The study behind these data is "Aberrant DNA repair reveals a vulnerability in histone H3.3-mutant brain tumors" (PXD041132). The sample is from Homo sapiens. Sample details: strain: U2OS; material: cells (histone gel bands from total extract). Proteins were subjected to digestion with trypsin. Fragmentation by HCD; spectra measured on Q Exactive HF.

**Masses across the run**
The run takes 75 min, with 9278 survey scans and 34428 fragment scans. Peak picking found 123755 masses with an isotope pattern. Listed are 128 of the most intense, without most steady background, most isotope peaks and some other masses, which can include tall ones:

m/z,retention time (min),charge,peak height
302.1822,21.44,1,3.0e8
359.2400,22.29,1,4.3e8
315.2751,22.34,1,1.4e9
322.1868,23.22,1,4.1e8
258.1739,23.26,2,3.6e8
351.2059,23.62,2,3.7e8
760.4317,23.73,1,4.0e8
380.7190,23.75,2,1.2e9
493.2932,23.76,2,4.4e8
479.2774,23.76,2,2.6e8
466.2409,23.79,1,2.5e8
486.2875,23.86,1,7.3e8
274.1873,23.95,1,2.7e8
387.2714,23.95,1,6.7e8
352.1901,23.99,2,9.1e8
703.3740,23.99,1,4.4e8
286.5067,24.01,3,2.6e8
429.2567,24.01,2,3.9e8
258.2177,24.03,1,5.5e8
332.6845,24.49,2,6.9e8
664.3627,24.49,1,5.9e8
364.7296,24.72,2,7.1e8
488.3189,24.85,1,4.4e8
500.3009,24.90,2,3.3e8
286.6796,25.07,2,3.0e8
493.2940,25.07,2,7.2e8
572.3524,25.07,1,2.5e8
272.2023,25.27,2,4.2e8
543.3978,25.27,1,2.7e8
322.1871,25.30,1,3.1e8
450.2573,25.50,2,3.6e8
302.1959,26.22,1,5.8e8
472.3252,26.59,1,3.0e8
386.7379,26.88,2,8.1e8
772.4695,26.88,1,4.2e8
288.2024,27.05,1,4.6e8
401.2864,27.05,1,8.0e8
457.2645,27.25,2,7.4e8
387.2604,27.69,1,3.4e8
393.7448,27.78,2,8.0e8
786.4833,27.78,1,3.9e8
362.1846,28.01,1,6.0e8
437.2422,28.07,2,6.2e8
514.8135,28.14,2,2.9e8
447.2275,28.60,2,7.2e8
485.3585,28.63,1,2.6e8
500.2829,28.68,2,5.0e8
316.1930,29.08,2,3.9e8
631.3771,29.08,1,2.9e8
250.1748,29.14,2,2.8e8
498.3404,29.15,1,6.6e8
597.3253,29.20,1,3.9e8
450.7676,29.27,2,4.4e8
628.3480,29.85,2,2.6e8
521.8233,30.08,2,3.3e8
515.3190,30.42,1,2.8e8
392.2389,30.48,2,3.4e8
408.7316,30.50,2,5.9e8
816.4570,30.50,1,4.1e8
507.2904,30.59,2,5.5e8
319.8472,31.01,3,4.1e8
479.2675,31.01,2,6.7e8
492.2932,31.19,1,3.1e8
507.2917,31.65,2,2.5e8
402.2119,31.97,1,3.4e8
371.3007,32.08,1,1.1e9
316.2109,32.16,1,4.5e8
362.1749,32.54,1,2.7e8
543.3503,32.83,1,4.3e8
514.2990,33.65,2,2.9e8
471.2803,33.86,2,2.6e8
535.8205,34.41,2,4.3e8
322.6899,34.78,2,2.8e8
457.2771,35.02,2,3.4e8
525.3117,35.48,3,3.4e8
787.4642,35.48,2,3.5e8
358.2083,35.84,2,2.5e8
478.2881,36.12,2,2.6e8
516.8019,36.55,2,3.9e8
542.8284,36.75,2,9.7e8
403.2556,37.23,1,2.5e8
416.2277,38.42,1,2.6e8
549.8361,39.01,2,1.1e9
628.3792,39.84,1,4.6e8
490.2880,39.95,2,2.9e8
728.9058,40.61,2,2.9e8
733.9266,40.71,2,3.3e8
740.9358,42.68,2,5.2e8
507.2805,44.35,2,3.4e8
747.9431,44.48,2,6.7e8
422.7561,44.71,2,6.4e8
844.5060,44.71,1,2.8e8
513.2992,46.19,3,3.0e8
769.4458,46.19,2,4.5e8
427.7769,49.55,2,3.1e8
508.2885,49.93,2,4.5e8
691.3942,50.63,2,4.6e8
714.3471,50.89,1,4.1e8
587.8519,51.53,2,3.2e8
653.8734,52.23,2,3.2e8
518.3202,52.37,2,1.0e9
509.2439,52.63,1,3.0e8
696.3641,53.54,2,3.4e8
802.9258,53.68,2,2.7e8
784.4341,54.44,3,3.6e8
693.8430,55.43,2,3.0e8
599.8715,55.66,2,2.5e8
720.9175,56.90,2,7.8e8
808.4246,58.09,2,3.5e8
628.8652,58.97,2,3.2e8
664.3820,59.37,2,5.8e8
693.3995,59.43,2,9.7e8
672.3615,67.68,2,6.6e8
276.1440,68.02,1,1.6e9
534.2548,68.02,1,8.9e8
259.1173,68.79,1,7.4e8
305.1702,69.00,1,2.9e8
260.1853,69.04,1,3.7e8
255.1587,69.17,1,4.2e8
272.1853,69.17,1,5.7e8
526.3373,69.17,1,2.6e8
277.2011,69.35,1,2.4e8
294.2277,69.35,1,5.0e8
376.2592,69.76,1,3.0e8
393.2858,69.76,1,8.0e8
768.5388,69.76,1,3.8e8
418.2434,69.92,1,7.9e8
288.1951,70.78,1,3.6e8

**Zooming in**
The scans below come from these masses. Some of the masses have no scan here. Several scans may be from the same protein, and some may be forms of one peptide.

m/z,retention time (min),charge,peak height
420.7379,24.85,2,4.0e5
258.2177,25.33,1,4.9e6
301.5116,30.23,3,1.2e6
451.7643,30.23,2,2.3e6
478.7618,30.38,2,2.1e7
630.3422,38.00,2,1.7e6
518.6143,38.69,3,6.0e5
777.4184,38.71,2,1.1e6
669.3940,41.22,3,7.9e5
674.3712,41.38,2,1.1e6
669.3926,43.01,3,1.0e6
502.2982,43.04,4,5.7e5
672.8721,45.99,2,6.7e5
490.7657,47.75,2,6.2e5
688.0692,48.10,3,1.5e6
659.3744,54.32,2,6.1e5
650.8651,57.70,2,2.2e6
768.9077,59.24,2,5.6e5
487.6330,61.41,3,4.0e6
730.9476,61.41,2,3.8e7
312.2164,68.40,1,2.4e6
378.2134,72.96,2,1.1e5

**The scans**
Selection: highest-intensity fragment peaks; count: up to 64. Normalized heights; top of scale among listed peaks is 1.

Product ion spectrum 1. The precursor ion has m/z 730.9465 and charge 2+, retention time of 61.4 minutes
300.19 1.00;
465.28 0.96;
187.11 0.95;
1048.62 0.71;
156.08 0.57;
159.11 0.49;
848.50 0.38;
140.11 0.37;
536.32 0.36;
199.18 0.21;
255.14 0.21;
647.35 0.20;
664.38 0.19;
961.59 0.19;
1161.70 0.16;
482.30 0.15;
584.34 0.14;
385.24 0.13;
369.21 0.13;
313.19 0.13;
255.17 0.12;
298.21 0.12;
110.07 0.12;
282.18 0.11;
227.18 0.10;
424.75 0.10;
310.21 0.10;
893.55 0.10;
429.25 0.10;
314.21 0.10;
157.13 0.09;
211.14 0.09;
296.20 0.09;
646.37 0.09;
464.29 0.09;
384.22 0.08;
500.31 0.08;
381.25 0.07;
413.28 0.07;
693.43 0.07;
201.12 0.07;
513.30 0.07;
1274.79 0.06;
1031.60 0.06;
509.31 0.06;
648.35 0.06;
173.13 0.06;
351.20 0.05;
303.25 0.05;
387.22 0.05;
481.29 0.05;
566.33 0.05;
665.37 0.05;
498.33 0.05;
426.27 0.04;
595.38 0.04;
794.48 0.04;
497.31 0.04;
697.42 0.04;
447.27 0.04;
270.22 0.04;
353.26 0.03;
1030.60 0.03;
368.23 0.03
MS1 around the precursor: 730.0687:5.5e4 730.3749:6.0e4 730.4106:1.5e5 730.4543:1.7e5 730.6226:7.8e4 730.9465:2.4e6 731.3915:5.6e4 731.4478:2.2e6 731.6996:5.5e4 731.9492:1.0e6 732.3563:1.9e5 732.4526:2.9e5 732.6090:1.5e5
Match: SVLISLK[Propionyl]QAPLVH, 0.90
What each peak is:
* 300.19 = b(3)
* 465.28 = y(4)
* 187.11 = b(2)
* 1048.62 = y(9)
* 156.08 = y(1)
* 159.11 = a(2)
* 848.50 = y(7)
* 536.32 = y(5)
* 199.18 = int. LI-CO
* 255.14 = y(2)
* 647.35 = y(6)-NH3
* 664.38 = y(6)
* 961.59 = y(8)
* 1161.70 = y(10)
* 482.30 = b(5)-H2O
* 313.19 = int. K[Propionyl]Q
* 298.21 = int. LK[Propionyl]
* 110.07 = imm(H)
* 282.18 = b(3)-H2O
* 227.18 = int. LI
* 424.75 = y(7)²⁺
* 310.21 = int. PLV
* 314.21 = int. LIS
* 211.14 = int. PL
* 296.20 = int. LIS-H2O
* 384.22 = int. K[Propionyl]QA
* 500.31 = b(5)
* 381.25 = int. APLV
* 413.28 = b(4)
* 201.12 = int. IS
* 513.30 = int. SLK[Propionyl]Q
* 1274.79 = y(11)
* 1031.60 = y(9)-NH3
* 173.13 = int. IS-CO
* 481.29 = y(8)²⁺
* 498.33 = int. ISLK[Propionyl]
* 426.27 = int. LK[Propionyl]Q
* 595.38 = b(6)-H2O
* 497.31 = int. LK[Propionyl]QA
* 447.27 = y(4)-H2O
* 270.22 = int. LK[Propionyl]-CO
* 1030.60 = y(9)-H2O
* 368.23 = y(3)

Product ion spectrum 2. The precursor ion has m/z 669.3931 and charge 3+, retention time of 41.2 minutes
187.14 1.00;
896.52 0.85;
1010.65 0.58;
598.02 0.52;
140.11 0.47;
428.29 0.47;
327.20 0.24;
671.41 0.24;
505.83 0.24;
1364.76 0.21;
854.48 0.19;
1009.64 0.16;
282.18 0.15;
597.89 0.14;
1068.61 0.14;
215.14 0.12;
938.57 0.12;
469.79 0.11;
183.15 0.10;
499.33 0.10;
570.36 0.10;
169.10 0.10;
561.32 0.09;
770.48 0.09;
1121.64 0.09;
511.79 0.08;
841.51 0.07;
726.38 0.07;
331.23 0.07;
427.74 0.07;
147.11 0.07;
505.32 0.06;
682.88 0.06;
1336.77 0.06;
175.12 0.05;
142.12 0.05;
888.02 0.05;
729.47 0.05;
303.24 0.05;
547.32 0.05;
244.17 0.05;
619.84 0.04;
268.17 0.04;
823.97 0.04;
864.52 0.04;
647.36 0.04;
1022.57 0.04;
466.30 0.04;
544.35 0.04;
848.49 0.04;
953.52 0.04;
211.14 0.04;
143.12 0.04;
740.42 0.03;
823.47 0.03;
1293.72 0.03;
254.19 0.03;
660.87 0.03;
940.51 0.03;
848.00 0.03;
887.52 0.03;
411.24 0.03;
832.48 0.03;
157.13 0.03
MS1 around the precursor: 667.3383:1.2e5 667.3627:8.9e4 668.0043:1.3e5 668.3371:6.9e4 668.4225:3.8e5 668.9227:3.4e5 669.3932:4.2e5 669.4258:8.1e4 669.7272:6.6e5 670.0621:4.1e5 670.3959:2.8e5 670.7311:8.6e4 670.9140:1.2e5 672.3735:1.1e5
Match: TIPITREEKPAVTAAPK[Propionyl]K, 0.90
What each peak is:
* 187.14 = a(2)
* 896.52 = y(16)²⁺
* 598.02 = y(16)³⁺
* 428.29 = y(3)
* 327.20 = y(6)-H2O²⁺
* 671.41 = y(6)
* 282.18 = int. PK[Propionyl]
* 1068.61 = b(9)
* 215.14 = b(2)
* 938.57 = y(9)
* 469.79 = y(9)²⁺
* 183.15 = int. IP-CO
* 499.33 = y(4)
* 570.36 = y(5)
* 169.10 = int. PA
* 770.48 = y(7)
* 841.51 = y(8)
* 726.38 = int. PITREE
* 331.23 = y(2)
* 147.11 = y(1)
* 888.02 = y(16)-NH3²⁺
* 268.17 = int. PAV
* 211.14 = int. IP
* 254.19 = int. PK[Propionyl]-CO
* 940.51 = b(8)
* 848.00 = y(15)²⁺
* 887.52 = y(16)-H2O²⁺

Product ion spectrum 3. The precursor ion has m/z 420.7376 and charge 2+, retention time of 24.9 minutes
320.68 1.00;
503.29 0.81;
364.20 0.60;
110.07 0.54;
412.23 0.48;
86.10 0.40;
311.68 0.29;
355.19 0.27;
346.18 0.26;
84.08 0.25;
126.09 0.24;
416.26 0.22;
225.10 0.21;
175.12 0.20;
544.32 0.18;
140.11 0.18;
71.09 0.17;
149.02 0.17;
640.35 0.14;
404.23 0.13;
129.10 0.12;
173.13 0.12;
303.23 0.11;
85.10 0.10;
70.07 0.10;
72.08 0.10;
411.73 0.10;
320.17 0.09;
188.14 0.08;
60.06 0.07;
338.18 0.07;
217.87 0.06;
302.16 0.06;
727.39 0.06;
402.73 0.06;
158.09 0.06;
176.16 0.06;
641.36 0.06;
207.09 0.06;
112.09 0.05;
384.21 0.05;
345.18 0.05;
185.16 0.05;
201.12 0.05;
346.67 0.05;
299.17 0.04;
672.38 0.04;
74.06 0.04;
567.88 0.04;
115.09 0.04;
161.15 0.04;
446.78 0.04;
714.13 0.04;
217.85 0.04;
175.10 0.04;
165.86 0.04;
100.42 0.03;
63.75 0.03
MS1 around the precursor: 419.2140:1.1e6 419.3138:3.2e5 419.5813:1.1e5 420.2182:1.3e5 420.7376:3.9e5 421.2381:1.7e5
Match: LSHSGK[Propionyl]R, 0.90
What each peak is:
* 320.68 = y(5)²⁺
* 503.29 = y(4)
* 364.20 = y(6)²⁺
* 110.07 = imm(H)
* 412.23 = prec-NH3²⁺
* 86.10 = imm(L/I)
* 311.68 = y(5)-H2O²⁺
* 355.19 = y(6)-H2O²⁺
* 416.26 = y(3)
* 225.10 = int. SH
* 175.12 = y(1)
* 640.35 = y(5)
* 173.13 = a(2)
* 411.73 = prec-H2O²⁺
* 320.17 = b(3)-H2O
* 338.18 = b(3)
* 727.39 = y(6)
* 158.09 = y(1)-NH3
* 207.09 = int. SH-H2O
* 112.09 = imm(R-NH3)
* 201.12 = b(2)

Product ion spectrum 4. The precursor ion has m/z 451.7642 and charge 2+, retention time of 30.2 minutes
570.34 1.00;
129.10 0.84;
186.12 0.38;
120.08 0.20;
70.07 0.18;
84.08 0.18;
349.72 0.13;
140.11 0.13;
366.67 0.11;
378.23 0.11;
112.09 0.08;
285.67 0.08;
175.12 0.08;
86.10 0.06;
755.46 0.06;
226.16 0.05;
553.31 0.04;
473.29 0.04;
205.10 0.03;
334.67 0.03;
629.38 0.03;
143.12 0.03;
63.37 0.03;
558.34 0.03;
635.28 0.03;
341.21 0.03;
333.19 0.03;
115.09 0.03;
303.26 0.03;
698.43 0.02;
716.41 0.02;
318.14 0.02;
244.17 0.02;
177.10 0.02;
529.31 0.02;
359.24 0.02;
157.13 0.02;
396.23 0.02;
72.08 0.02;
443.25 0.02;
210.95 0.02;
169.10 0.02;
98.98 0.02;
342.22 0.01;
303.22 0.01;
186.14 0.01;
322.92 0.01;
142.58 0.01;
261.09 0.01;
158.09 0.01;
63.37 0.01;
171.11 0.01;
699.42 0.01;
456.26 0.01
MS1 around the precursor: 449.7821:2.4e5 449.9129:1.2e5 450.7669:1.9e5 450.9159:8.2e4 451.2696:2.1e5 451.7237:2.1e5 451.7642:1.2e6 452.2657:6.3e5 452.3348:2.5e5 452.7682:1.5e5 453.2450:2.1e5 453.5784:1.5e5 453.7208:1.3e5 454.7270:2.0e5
Match: FGKPNK[Propionyl]R, 0.90
What each peak is:
* 570.34 = y(4)
* 186.12 = int. GK
* 120.08 = imm(F)
* 70.07 = imm(P)
* 84.08 = imm(K-NH3)
* 349.72 = y(5)²⁺
* 378.23 = y(6)²⁺
* 112.09 = imm(R-NH3)
* 285.67 = y(4)²⁺
* 175.12 = y(1)
* 755.46 = y(6)
* 226.16 = int. KP
* 553.31 = y(4)-NH3
* 473.29 = y(3)
* 205.10 = b(2)
* 341.21 = y(5)-NH3²⁺
* 333.19 = b(3)
* 698.43 = y(5)
* 177.10 = a(2)
* 359.24 = y(2)
* 396.23 = int. PNK[Propionyl]
* 443.25 = prec-NH3²⁺
* 342.22 = y(2)-NH3
* 158.09 = y(1)-NH3
* 456.26 = y(3)-NH3

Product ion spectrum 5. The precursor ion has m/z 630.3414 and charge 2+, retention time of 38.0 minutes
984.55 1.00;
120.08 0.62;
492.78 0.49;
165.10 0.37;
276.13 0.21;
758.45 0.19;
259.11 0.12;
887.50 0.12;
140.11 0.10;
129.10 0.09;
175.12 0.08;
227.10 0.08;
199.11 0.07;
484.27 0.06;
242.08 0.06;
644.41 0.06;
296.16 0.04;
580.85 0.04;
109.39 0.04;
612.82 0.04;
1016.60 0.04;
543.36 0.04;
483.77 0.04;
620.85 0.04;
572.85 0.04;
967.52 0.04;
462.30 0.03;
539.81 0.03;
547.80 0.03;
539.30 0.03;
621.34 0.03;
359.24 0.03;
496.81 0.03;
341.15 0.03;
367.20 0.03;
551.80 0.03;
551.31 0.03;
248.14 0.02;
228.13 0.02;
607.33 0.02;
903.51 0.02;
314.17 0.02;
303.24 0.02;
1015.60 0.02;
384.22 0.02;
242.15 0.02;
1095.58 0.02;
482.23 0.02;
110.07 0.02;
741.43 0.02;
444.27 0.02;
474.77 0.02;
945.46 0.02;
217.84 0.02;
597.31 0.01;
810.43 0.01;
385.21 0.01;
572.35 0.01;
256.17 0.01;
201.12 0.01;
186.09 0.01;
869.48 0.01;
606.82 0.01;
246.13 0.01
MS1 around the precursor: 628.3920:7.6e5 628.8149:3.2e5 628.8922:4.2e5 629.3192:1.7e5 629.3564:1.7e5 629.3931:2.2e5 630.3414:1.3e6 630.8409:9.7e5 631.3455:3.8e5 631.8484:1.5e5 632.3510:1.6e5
Match: FQPENTK[Propionyl]K[Propionyl]R, 0.90
What each peak is:
* 984.55 = y(7)
* 120.08 = imm(F)
* 492.78 = y(7)²⁺
* 276.13 = b(2)
* 758.45 = y(5)
* 259.11 = b(2)-NH3
* 887.50 = y(6)
* 175.12 = y(1)
* 227.10 = int. PE
* 199.11 = int. PE-CO
* 484.27 = y(7)-NH3²⁺
* 644.41 = y(4)
* 543.36 = y(3)
* 483.77 = y(7)-H2O²⁺
* 967.52 = y(7)-NH3
* 547.80 = y(8)-H2O²⁺
* 621.34 = prec-H2O²⁺
* 359.24 = y(2)
* 341.15 = int. PEN
* 248.14 = a(2)
* 1095.58 = y(8)-NH3
* 741.43 = y(5)-NH3
* 810.43 = int. PENTK[Propionyl]K[Propionyl]
* 869.48 = y(6)-H2O

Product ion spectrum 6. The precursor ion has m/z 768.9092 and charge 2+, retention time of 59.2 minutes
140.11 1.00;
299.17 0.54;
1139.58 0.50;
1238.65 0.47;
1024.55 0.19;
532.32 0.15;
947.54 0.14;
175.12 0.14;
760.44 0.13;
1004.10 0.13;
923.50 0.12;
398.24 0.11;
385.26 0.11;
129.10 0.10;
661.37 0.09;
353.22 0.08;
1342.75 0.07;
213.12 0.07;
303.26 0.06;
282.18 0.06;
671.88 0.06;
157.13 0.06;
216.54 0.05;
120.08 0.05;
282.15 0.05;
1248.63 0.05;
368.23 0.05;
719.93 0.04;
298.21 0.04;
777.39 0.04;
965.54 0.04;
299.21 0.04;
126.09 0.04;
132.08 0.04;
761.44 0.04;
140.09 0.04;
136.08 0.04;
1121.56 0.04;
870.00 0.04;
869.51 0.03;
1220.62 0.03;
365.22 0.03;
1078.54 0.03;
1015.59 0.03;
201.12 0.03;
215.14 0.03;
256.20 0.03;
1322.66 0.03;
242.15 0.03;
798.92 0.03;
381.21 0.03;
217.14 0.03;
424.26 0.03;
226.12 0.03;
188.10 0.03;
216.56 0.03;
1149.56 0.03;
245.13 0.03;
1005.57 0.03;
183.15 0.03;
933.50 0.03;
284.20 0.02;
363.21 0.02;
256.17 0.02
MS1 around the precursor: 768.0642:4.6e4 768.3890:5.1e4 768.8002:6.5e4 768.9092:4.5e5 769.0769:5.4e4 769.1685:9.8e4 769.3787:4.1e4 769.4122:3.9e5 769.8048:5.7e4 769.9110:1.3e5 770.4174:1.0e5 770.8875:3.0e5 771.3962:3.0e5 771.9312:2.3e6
Match: NK[Propionyl]VDTYVEFPLR, 0.90
What each peak is:
* 299.17 = b(2)
* 1139.58 = y(9)
* 1238.65 = y(10)
* 1024.55 = y(8)
* 532.32 = y(4)
* 175.12 = y(1)
* 760.44 = y(6)
* 923.50 = y(7)
* 398.24 = b(3)
* 385.26 = y(3)
* 661.37 = y(5)
* 120.08 = imm(F)
* 282.15 = b(2)-NH3
* 368.23 = y(3)-NH3
* 136.08 = imm(Y)
* 1121.56 = y(9)-H2O
* 256.20 = int. K[Propionyl]V-CO
* 381.21 = b(3)-NH3
* 217.14 = int. FP-CO
* 245.13 = int. FP
* 284.20 = int. K[Propionyl]V

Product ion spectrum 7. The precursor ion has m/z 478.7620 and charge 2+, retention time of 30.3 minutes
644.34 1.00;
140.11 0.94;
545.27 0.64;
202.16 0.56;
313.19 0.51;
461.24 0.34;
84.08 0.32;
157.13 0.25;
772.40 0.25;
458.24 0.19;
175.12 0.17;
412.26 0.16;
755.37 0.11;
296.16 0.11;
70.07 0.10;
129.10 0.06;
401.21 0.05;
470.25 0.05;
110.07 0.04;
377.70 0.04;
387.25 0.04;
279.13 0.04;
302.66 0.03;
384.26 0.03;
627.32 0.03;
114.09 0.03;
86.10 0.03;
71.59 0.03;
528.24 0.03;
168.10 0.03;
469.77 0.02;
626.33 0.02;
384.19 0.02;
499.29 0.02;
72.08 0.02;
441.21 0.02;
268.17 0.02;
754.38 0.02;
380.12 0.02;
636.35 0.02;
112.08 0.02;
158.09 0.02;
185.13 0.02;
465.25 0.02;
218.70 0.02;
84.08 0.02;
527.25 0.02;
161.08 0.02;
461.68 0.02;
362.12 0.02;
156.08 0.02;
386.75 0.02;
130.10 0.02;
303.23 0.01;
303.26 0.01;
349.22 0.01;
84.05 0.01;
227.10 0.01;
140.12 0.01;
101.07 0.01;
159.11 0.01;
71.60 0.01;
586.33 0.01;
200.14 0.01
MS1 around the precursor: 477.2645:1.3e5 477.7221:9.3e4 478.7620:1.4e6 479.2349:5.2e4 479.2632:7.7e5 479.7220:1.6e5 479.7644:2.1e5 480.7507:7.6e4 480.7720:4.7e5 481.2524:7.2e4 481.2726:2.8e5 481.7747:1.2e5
Match: K[Propionyl]QVSGPER, 0.90
What each peak is:
* 644.34 = y(6)
* 545.27 = y(5)
* 313.19 = b(2)
* 157.13 = a(1)
* 772.40 = y(7)
* 458.24 = y(4)
* 175.12 = y(1)
* 412.26 = b(3)
* 755.37 = y(7)-NH3
* 296.16 = b(2)-NH3
* 70.07 = imm(P)
* 401.21 = y(3)
* 470.25 = prec-NH3²⁺
* 377.70 = y(7)-H2O²⁺
* 384.26 = a(3)
* 528.24 = y(5)-NH3
* 626.33 = y(6)-H2O
* 384.19 = y(3)-NH3
* 499.29 = b(4)
* 72.08 = imm(V)
* 441.21 = y(4)-NH3
* 754.38 = y(7)-H2O
* 158.09 = y(1)-NH3
* 84.05 = imm(E-H2O)
* 227.10 = int. PE
* 101.07 = imm(Q)

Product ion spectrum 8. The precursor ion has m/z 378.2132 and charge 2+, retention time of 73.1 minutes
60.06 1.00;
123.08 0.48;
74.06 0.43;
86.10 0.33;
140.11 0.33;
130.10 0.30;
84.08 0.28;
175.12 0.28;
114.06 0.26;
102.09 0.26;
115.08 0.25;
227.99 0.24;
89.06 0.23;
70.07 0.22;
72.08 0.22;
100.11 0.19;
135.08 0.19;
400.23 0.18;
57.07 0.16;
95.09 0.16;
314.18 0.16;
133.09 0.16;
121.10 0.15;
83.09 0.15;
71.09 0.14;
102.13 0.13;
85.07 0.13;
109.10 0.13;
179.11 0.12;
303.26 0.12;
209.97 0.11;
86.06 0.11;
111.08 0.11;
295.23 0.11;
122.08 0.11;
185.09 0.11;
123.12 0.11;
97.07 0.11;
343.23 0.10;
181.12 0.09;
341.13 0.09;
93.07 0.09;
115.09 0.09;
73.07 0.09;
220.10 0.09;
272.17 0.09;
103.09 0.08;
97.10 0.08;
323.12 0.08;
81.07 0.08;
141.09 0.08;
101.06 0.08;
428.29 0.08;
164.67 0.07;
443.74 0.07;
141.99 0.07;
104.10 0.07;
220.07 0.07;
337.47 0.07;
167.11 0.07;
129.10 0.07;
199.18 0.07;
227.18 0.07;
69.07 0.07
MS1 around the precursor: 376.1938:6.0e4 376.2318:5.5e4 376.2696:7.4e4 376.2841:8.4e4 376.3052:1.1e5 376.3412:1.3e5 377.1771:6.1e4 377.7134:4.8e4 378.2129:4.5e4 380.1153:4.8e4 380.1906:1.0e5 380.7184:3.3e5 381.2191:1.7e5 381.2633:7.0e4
Match: unassigned

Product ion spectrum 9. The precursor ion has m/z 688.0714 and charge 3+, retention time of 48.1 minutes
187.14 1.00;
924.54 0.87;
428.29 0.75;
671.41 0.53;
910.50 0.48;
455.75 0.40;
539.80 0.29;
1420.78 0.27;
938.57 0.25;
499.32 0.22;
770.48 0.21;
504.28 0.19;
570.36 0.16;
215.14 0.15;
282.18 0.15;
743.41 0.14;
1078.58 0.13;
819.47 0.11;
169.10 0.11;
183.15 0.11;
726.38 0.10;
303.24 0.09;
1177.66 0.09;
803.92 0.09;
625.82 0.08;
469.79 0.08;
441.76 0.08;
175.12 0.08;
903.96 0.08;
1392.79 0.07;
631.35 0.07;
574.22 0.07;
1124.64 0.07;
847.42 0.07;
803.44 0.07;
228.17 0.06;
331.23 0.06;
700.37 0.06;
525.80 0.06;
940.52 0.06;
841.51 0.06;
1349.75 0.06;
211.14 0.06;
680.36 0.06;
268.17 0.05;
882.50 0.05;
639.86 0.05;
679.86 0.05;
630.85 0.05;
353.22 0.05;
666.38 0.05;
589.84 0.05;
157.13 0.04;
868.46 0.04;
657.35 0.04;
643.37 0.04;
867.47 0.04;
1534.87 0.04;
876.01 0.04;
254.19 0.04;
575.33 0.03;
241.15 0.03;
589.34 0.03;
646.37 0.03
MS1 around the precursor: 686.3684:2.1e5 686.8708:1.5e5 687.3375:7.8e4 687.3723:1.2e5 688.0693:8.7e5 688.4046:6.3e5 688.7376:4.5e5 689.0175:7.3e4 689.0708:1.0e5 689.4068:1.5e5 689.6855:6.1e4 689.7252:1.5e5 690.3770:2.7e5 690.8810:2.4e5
Relative to scan 2, this peptide measures about 56.03 Da heavier. The peaks in common include scan 2's y(3), y(4), y(5), y(6), y(7), y(8), y(9) and y(9)²⁺. Moved by the same mass, divided by the ion's charge: scan 2's b(9) to 1124.64, y(15)²⁺ to 876.01, y(16)²⁺ to 924.54.
Match: TIPITREEK[Propionyl]PAVTAAPK[Propionyl]K, 0.80 or TIPITREEK[Propionyl]PAVTAAPKK[Propionyl], 0.10
These differ only in where the modification sits.
What each peak is (best match):
* 187.14 = a(2)
* 924.54 = y(16)²⁺
* 428.29 = y(3)
* 671.41 = y(6)
* 938.57 = y(9)
* 499.32 = y(4)
* 770.48 = y(7)
* 570.36 = y(5)
* 215.14 = b(2)
* 282.18 = int. K[Propionyl]P
* 819.47 = y(14)²⁺
* 169.10 = int. PA
* 183.15 = int. IP-CO
* 726.38 = int. PITREE
* 469.79 = y(9)²⁺
* 1124.64 = b(9)
* 331.23 = y(2)
* 940.52 = b(8)
* 841.51 = y(8)
* 211.14 = int. IP
* 268.17 = int. PAV
* 353.22 = int. K[Propionyl]PA
* 876.01 = y(15)²⁺
* 254.19 = int. K[Propionyl]P-CO

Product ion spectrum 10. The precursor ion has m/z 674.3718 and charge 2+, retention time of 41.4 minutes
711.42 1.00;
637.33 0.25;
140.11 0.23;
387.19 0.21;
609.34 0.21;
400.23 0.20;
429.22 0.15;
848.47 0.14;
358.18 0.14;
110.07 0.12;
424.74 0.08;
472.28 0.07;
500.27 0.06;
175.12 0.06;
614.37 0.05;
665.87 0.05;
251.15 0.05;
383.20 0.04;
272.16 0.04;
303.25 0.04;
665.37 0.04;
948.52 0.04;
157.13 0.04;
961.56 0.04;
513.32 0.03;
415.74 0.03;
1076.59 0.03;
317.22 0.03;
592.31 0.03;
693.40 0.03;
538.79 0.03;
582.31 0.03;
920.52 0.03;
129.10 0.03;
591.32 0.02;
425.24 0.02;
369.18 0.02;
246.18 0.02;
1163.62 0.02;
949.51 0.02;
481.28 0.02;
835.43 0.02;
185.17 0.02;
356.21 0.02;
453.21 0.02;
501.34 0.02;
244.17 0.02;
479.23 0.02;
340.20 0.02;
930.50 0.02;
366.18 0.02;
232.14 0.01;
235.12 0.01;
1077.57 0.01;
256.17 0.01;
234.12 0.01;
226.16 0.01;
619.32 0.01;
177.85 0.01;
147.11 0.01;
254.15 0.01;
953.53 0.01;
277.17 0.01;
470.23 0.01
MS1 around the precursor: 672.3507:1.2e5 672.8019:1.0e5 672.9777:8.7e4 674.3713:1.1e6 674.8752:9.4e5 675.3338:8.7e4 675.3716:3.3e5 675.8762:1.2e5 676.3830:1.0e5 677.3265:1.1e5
Match: K[Propionyl]SDLHPTLPAGR, 0.65 or [Propionyl]-KSDLHPTLPAGR, 0.25
These differ only in where the modification sits.
What each peak is (best match):
* 711.42 = y(7)
* 637.33 = b(5)
* 387.19 = b(3)
* 609.34 = a(5)
* 400.23 = y(4)
* 848.47 = y(8)
* 110.07 = imm(H)
* 424.74 = y(8)²⁺
* 472.28 = y(9)-H2O²⁺
* 500.27 = b(4)
* 175.12 = y(1)
* 614.37 = y(6)
* 665.87 = prec-H2O²⁺ iso1
* 251.15 = int. LH
* 383.20 = y(4)-NH3
* 272.16 = b(2)
* 665.37 = prec-H2O²⁺
* 948.52 = b(8)
* 157.13 = a(1)
* 961.56 = y(9)
* 513.32 = y(5)
* 415.74 = y(8)-H2O²⁺
* 1076.59 = y(10)
* 693.40 = y(7)-H2O
* 538.79 = y(10)²⁺
* 582.31 = y(11)²⁺
* 920.52 = a(8)
* 369.18 = b(3)-H2O
* 1163.62 = y(11)
* 481.28 = y(9)²⁺
* 835.43 = b(7)
* 356.21 = y(7)²⁺
* 453.21 = int. SDLH
* 244.17 = a(2)
* 930.50 = b(8)-H2O
* 366.18 = int. DLH
* 232.14 = y(2)
* 235.12 = int. HP
* 619.32 = b(5)-H2O
* 254.15 = b(2)-H2O

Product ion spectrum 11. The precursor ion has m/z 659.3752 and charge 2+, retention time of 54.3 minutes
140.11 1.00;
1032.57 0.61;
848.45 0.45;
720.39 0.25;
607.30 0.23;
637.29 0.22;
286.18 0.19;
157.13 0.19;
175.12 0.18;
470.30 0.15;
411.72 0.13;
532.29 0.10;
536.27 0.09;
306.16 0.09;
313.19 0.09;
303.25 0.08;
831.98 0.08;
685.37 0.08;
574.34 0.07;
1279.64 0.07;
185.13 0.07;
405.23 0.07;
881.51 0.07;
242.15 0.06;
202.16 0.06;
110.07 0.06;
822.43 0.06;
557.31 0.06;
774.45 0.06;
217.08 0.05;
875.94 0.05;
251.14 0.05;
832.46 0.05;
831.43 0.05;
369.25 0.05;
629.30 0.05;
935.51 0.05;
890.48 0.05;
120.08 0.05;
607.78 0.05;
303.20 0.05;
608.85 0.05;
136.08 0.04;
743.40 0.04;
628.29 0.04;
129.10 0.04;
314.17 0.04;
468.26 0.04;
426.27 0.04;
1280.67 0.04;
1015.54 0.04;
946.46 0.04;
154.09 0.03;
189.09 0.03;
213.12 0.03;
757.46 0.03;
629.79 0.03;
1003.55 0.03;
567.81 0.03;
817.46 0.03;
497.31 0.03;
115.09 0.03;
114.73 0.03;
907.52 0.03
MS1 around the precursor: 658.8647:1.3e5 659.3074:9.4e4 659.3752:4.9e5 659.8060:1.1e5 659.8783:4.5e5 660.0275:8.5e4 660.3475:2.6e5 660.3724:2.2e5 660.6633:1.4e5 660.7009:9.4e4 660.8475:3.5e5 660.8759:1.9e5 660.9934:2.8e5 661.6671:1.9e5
Match: TK[Propionyl]K[Propionyl]QLAMVMR, 0.90
What each peak is:
* 1032.57 = y(8)
* 848.45 = y(7)
* 720.39 = y(6)
* 607.30 = y(5)
* 286.18 = b(2)
* 175.12 = y(1)
* 470.30 = b(3)
* 536.27 = y(4)
* 306.16 = y(2)
* 313.19 = int. QLA
* 405.23 = y(3)
* 831.43 = y(7)-NH3
* 608.85 = y(9)²⁺
* 426.27 = int. K[Propionyl]QL
* 1015.54 = y(8)-NH3
* 497.31 = int. K[Propionyl]K[Propionyl]Q

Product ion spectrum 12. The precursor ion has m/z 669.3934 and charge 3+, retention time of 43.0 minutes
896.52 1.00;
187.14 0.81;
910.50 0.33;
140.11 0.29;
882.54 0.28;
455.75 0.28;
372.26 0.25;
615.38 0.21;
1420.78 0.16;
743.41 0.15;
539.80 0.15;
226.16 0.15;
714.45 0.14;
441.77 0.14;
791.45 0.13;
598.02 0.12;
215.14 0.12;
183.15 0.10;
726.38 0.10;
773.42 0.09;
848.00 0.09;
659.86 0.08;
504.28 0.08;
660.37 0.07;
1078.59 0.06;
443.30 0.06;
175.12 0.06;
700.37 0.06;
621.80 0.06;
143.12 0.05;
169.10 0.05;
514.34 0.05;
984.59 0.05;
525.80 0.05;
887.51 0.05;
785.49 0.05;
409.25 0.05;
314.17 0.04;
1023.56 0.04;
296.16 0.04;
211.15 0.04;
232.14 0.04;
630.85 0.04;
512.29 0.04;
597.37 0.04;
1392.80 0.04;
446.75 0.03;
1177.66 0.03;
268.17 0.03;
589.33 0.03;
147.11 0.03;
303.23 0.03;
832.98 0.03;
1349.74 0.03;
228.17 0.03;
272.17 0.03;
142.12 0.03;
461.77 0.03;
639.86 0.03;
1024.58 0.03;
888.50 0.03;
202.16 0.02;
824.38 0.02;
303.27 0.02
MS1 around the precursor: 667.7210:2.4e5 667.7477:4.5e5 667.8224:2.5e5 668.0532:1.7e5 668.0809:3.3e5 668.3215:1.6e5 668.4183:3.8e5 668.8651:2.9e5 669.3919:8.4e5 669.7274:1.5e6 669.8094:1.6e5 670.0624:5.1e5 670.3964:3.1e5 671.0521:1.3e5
The same precursor as scan 2, but 2 min later. A modification may sit on another residue here, which would move the fragments between the two sites. Recurring here: scan 2's b(2), y(1), y(15)²⁺, y(16)²⁺ and y(16)³⁺.
Match: TIPITREEK[Propionyl]PAVTAAPKK, 0.90
What each peak is:
* 896.52 = y(16)²⁺
* 187.14 = a(2)
* 882.54 = y(9)
* 372.26 = y(3)
* 615.38 = y(6)
* 226.16 = int. PK
* 714.45 = y(7)
* 441.77 = y(9)²⁺
* 791.45 = y(14)²⁺
* 598.02 = y(16)³⁺
* 215.14 = b(2)
* 183.15 = int. IP-CO
* 726.38 = int. PITREE
* 848.00 = y(15)²⁺
* 443.30 = y(4)
* 169.10 = int. PA
* 514.34 = y(5)
* 887.51 = y(16)-H2O²⁺
* 785.49 = y(8)
* 314.17 = int. EK[Propionyl]
* 296.16 = int. EK[Propionyl]-H2O
* 211.15 = int. IP
* 597.37 = y(6)-H2O
* 268.17 = int. PAV
* 147.11 = y(1)

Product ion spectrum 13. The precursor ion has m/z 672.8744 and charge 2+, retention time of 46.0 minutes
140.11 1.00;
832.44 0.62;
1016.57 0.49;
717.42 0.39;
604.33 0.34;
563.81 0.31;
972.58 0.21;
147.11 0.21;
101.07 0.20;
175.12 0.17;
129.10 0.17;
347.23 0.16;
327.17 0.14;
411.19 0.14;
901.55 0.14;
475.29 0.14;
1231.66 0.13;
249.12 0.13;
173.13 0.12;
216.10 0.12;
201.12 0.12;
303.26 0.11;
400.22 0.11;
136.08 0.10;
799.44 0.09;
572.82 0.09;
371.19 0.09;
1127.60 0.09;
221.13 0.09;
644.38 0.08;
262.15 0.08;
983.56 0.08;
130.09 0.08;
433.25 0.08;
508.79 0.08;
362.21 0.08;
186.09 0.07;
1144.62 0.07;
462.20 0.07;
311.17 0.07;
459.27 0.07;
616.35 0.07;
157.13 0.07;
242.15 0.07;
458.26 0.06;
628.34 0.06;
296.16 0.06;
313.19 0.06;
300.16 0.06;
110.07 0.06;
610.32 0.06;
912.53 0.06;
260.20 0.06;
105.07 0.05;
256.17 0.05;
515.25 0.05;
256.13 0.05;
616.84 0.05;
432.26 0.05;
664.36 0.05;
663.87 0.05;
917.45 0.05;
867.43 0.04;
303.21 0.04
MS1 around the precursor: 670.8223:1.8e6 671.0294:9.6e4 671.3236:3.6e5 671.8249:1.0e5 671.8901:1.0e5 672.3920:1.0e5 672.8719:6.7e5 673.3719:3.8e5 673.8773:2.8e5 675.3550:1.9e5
Match: ISQK[Propionyl]DIEQSIK, 0.90
What each peak is:
* 832.44 = y(7)
* 1016.57 = y(8)
* 717.42 = y(6)
* 604.33 = y(5)
* 563.81 = y(9)-H2O²⁺
* 147.11 = y(1)
* 101.07 = imm(Q)
* 129.10 = y(1)-H2O
* 347.23 = y(3)
* 475.29 = y(4)
* 1231.66 = y(10)
* 173.13 = a(2)
* 216.10 = int. SQ
* 201.12 = b(2)
* 400.22 = int. SQK[Propionyl]
* 572.82 = y(9)²⁺
* 371.19 = int. IEQ
* 1127.60 = y(9)-NH3
* 130.09 = y(1)-NH3
* 508.79 = y(8)²⁺
* 362.21 = b(6)-H2O²⁺
* 1144.62 = y(9)
* 311.17 = b(3)-H2O
* 458.26 = y(4)-NH3
* 628.34 = b(5)
* 313.19 = int. QK[Propionyl]
* 300.16 = int. K[Propionyl]D
* 610.32 = b(5)-H2O
* 260.20 = y(2)
* 515.25 = int. SQK[Propionyl]D
* 664.36 = prec-NH3²⁺
* 663.87 = prec-H2O²⁺

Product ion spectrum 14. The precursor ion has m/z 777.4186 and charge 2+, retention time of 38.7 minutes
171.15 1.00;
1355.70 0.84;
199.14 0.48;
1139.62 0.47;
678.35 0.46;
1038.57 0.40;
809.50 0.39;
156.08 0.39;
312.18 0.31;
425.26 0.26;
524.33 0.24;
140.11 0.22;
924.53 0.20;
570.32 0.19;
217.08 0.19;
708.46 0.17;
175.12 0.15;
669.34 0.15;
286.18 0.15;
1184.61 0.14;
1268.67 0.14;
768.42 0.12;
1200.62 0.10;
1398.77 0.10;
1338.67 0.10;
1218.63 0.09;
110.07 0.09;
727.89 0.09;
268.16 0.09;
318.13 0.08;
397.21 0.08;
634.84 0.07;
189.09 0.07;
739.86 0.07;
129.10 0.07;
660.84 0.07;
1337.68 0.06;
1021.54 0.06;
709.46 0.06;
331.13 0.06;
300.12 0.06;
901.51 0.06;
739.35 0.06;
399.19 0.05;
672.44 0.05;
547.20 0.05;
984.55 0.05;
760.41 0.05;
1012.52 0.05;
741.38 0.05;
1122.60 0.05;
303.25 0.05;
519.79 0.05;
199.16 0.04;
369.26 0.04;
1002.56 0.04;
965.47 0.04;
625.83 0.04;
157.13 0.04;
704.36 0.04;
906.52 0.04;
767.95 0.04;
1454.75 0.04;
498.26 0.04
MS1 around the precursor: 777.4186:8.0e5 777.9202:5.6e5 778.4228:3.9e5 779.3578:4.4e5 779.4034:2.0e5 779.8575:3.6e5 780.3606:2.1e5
Match: VVSETNDTK[Propionyl]VLRH, 0.90
What each peak is:
* 171.15 = a(2)
* 1355.70 = y(11)
* 199.14 = b(2)
* 1139.62 = y(9)
* 678.35 = y(11)²⁺
* 1038.57 = y(8)
* 809.50 = y(6)
* 156.08 = y(1)
* 312.18 = y(2)
* 425.26 = y(3)
* 524.33 = y(4)
* 924.53 = y(7)
* 570.32 = y(9)²⁺
* 217.08 = int. SE
* 708.46 = y(5)
* 669.34 = y(11)-H2O²⁺
* 286.18 = b(3)
* 1268.67 = y(10)
* 768.42 = prec-H2O²⁺
* 1398.77 = b(12)
* 1338.67 = y(11)-NH3
* 110.07 = imm(H)
* 727.89 = y(12)²⁺
* 268.16 = b(3)-H2O
* 318.13 = int. SET
* 397.21 = b(4)-H2O
* 634.84 = y(10)²⁺
* 189.09 = int. SE-CO
* 1337.68 = y(11)-H2O
* 1021.54 = y(8)-NH3
* 331.13 = int. TND
* 300.12 = int. SET-H2O
* 1122.60 = y(9)-NH3
* 519.79 = y(8)²⁺
* 625.83 = y(10)-H2O²⁺
* 906.52 = y(7)-H2O
* 1454.75 = y(12)
* 498.26 = b(5)-H2O

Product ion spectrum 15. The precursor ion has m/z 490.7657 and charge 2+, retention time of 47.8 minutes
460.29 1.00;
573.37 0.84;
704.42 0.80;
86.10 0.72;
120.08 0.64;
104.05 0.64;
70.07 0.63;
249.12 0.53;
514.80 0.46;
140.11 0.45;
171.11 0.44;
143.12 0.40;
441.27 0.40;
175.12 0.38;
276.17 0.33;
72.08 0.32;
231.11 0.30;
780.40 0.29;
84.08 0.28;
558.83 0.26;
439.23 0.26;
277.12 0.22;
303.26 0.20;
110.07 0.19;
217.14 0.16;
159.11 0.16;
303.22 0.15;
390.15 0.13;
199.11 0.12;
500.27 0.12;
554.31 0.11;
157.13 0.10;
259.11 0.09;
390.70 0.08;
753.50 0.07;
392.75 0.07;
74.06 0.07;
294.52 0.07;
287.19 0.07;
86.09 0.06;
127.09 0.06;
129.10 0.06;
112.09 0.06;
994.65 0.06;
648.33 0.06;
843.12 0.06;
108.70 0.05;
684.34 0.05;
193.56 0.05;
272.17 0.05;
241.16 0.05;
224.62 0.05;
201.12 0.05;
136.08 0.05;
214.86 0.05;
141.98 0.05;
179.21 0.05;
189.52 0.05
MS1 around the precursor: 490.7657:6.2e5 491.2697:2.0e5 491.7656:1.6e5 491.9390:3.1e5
Match: EFMIK[Propionyl]TR, 0.90
What each peak is:
* 460.29 = y(3)
* 573.37 = y(4)
* 704.42 = y(5)
* 86.10 = imm(L/I)
* 120.08 = imm(F)
* 104.05 = imm(M)
* 249.12 = a(2)
* 175.12 = y(1)
* 276.17 = y(2)
* 277.12 = b(2)
* 390.15 = b(3)-H2O
* 259.11 = b(2)-H2O
* 74.06 = imm(T)
* 287.19 = y(4)²⁺
* 112.09 = imm(R-NH3)

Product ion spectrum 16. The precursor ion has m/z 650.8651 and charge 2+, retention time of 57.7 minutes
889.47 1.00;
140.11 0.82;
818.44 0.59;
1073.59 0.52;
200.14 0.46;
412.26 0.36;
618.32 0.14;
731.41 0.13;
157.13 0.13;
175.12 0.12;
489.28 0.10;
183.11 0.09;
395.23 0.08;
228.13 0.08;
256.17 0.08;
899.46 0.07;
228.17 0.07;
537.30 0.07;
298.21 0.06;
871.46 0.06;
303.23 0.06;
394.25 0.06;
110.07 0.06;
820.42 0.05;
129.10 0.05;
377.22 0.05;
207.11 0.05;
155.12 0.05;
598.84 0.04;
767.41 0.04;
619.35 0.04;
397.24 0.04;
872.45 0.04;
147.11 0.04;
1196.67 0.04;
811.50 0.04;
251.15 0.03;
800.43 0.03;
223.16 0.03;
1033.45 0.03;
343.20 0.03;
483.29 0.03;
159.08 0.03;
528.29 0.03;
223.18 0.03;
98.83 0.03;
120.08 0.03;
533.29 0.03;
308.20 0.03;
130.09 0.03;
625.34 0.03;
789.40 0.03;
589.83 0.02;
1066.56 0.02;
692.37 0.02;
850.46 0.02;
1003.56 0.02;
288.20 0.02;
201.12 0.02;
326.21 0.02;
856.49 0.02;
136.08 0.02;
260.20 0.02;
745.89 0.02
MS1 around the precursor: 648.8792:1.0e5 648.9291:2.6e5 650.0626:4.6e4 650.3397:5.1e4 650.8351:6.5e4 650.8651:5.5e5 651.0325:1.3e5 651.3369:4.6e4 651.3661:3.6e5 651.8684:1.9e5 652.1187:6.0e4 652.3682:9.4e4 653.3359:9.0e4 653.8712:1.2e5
Match: NLK[Propionyl]ASLENSLR, 0.90
What each peak is:
* 889.47 = y(8)
* 818.44 = y(7)
* 1073.59 = y(9)
* 200.14 = a(2)
* 412.26 = b(3)
* 618.32 = y(5)
* 731.41 = y(6)
* 175.12 = y(1)
* 489.28 = y(4)
* 183.11 = int. SL-H2O
* 395.23 = b(3)-NH3
* 228.13 = b(2)
* 256.17 = int. K[Propionyl]A
* 228.17 = int. K[Propionyl]A-CO
* 537.30 = y(9)²⁺
* 298.21 = int. LK[Propionyl]
* 871.46 = y(8)-H2O
* 394.25 = b(3)-H2O
* 872.45 = y(8)-NH3
* 800.43 = y(7)-H2O
* 343.20 = int. K[Propionyl]AS
* 483.29 = b(4)
* 159.08 = int. AS
* 528.29 = y(9)-H2O²⁺
* 288.20 = y(2)
* 201.12 = int. SL

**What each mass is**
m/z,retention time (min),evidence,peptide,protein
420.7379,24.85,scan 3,LSHSGK[Propionyl]R,MIEF1
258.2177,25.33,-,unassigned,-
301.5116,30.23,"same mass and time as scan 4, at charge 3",FGKPNK[Propionyl]R,HDGF (or a close relative)
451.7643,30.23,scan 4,FGKPNK[Propionyl]R,HDGF (or a close relative)
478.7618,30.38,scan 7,K[Propionyl]QVSGPER,CRYAB
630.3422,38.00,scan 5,FQPENTK[Propionyl]K[Propionyl]R,SERPINE2
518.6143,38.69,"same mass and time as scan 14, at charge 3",VVSETNDTK[Propionyl]VLRH,KRT18 (or a close relative)
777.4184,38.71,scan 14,VVSETNDTK[Propionyl]VLRH,KRT18 (or a close relative)
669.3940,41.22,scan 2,TIPITREEKPAVTAAPK[Propionyl]K,CRYAB
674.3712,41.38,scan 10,K[Propionyl]SDLHPTLPAGR (site uncertain),TMEM30A
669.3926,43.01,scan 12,TIPITREEK[Propionyl]PAVTAAPKK,CRYAB
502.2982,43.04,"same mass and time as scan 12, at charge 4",TIPITREEK[Propionyl]PAVTAAPKK,CRYAB
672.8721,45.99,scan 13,ISQK[Propionyl]DIEQSIK,ANXA4
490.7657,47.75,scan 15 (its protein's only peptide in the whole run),EFMIK[Propionyl]TR,EFTUD2 (rests on one peptide)
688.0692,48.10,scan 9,TIPITREEK[Propionyl]PAVTAAPK[Propionyl]K (site uncertain),CRYAB
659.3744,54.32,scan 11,TK[Propionyl]K[Propionyl]QLAMVMR,SERPINE2
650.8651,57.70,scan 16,NLK[Propionyl]ASLENSLR,KRT18 (or a close relative)
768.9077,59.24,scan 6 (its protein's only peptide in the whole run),NK[Propionyl]VDTYVEFPLR,USP3 (rests on one peptide)
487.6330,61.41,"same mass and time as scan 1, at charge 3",SVLISLK[Propionyl]QAPLVH,CLTA
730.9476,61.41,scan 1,SVLISLK[Propionyl]QAPLVH,CLTA
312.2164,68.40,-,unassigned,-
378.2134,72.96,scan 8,unassigned,-

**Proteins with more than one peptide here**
- Scans 2, 7, 9 and 12: 2 peptides of Alpha-crystallin B chain (CRYAB, P02511). These scans cover residues 150-175 of its 175 residues.
- Scans 5 and 11: 2 peptides of Glia-derived nexin (SERPINE2, P07093). These scans cover residues 73-82 and 197-205 of its 398 residues.
- Scans 14 and 16: 2 peptides of Keratin, type I cytoskeletal 18 (KRT18, P05783). These scans cover residues 315-325 and 418-430 of its 430 residues.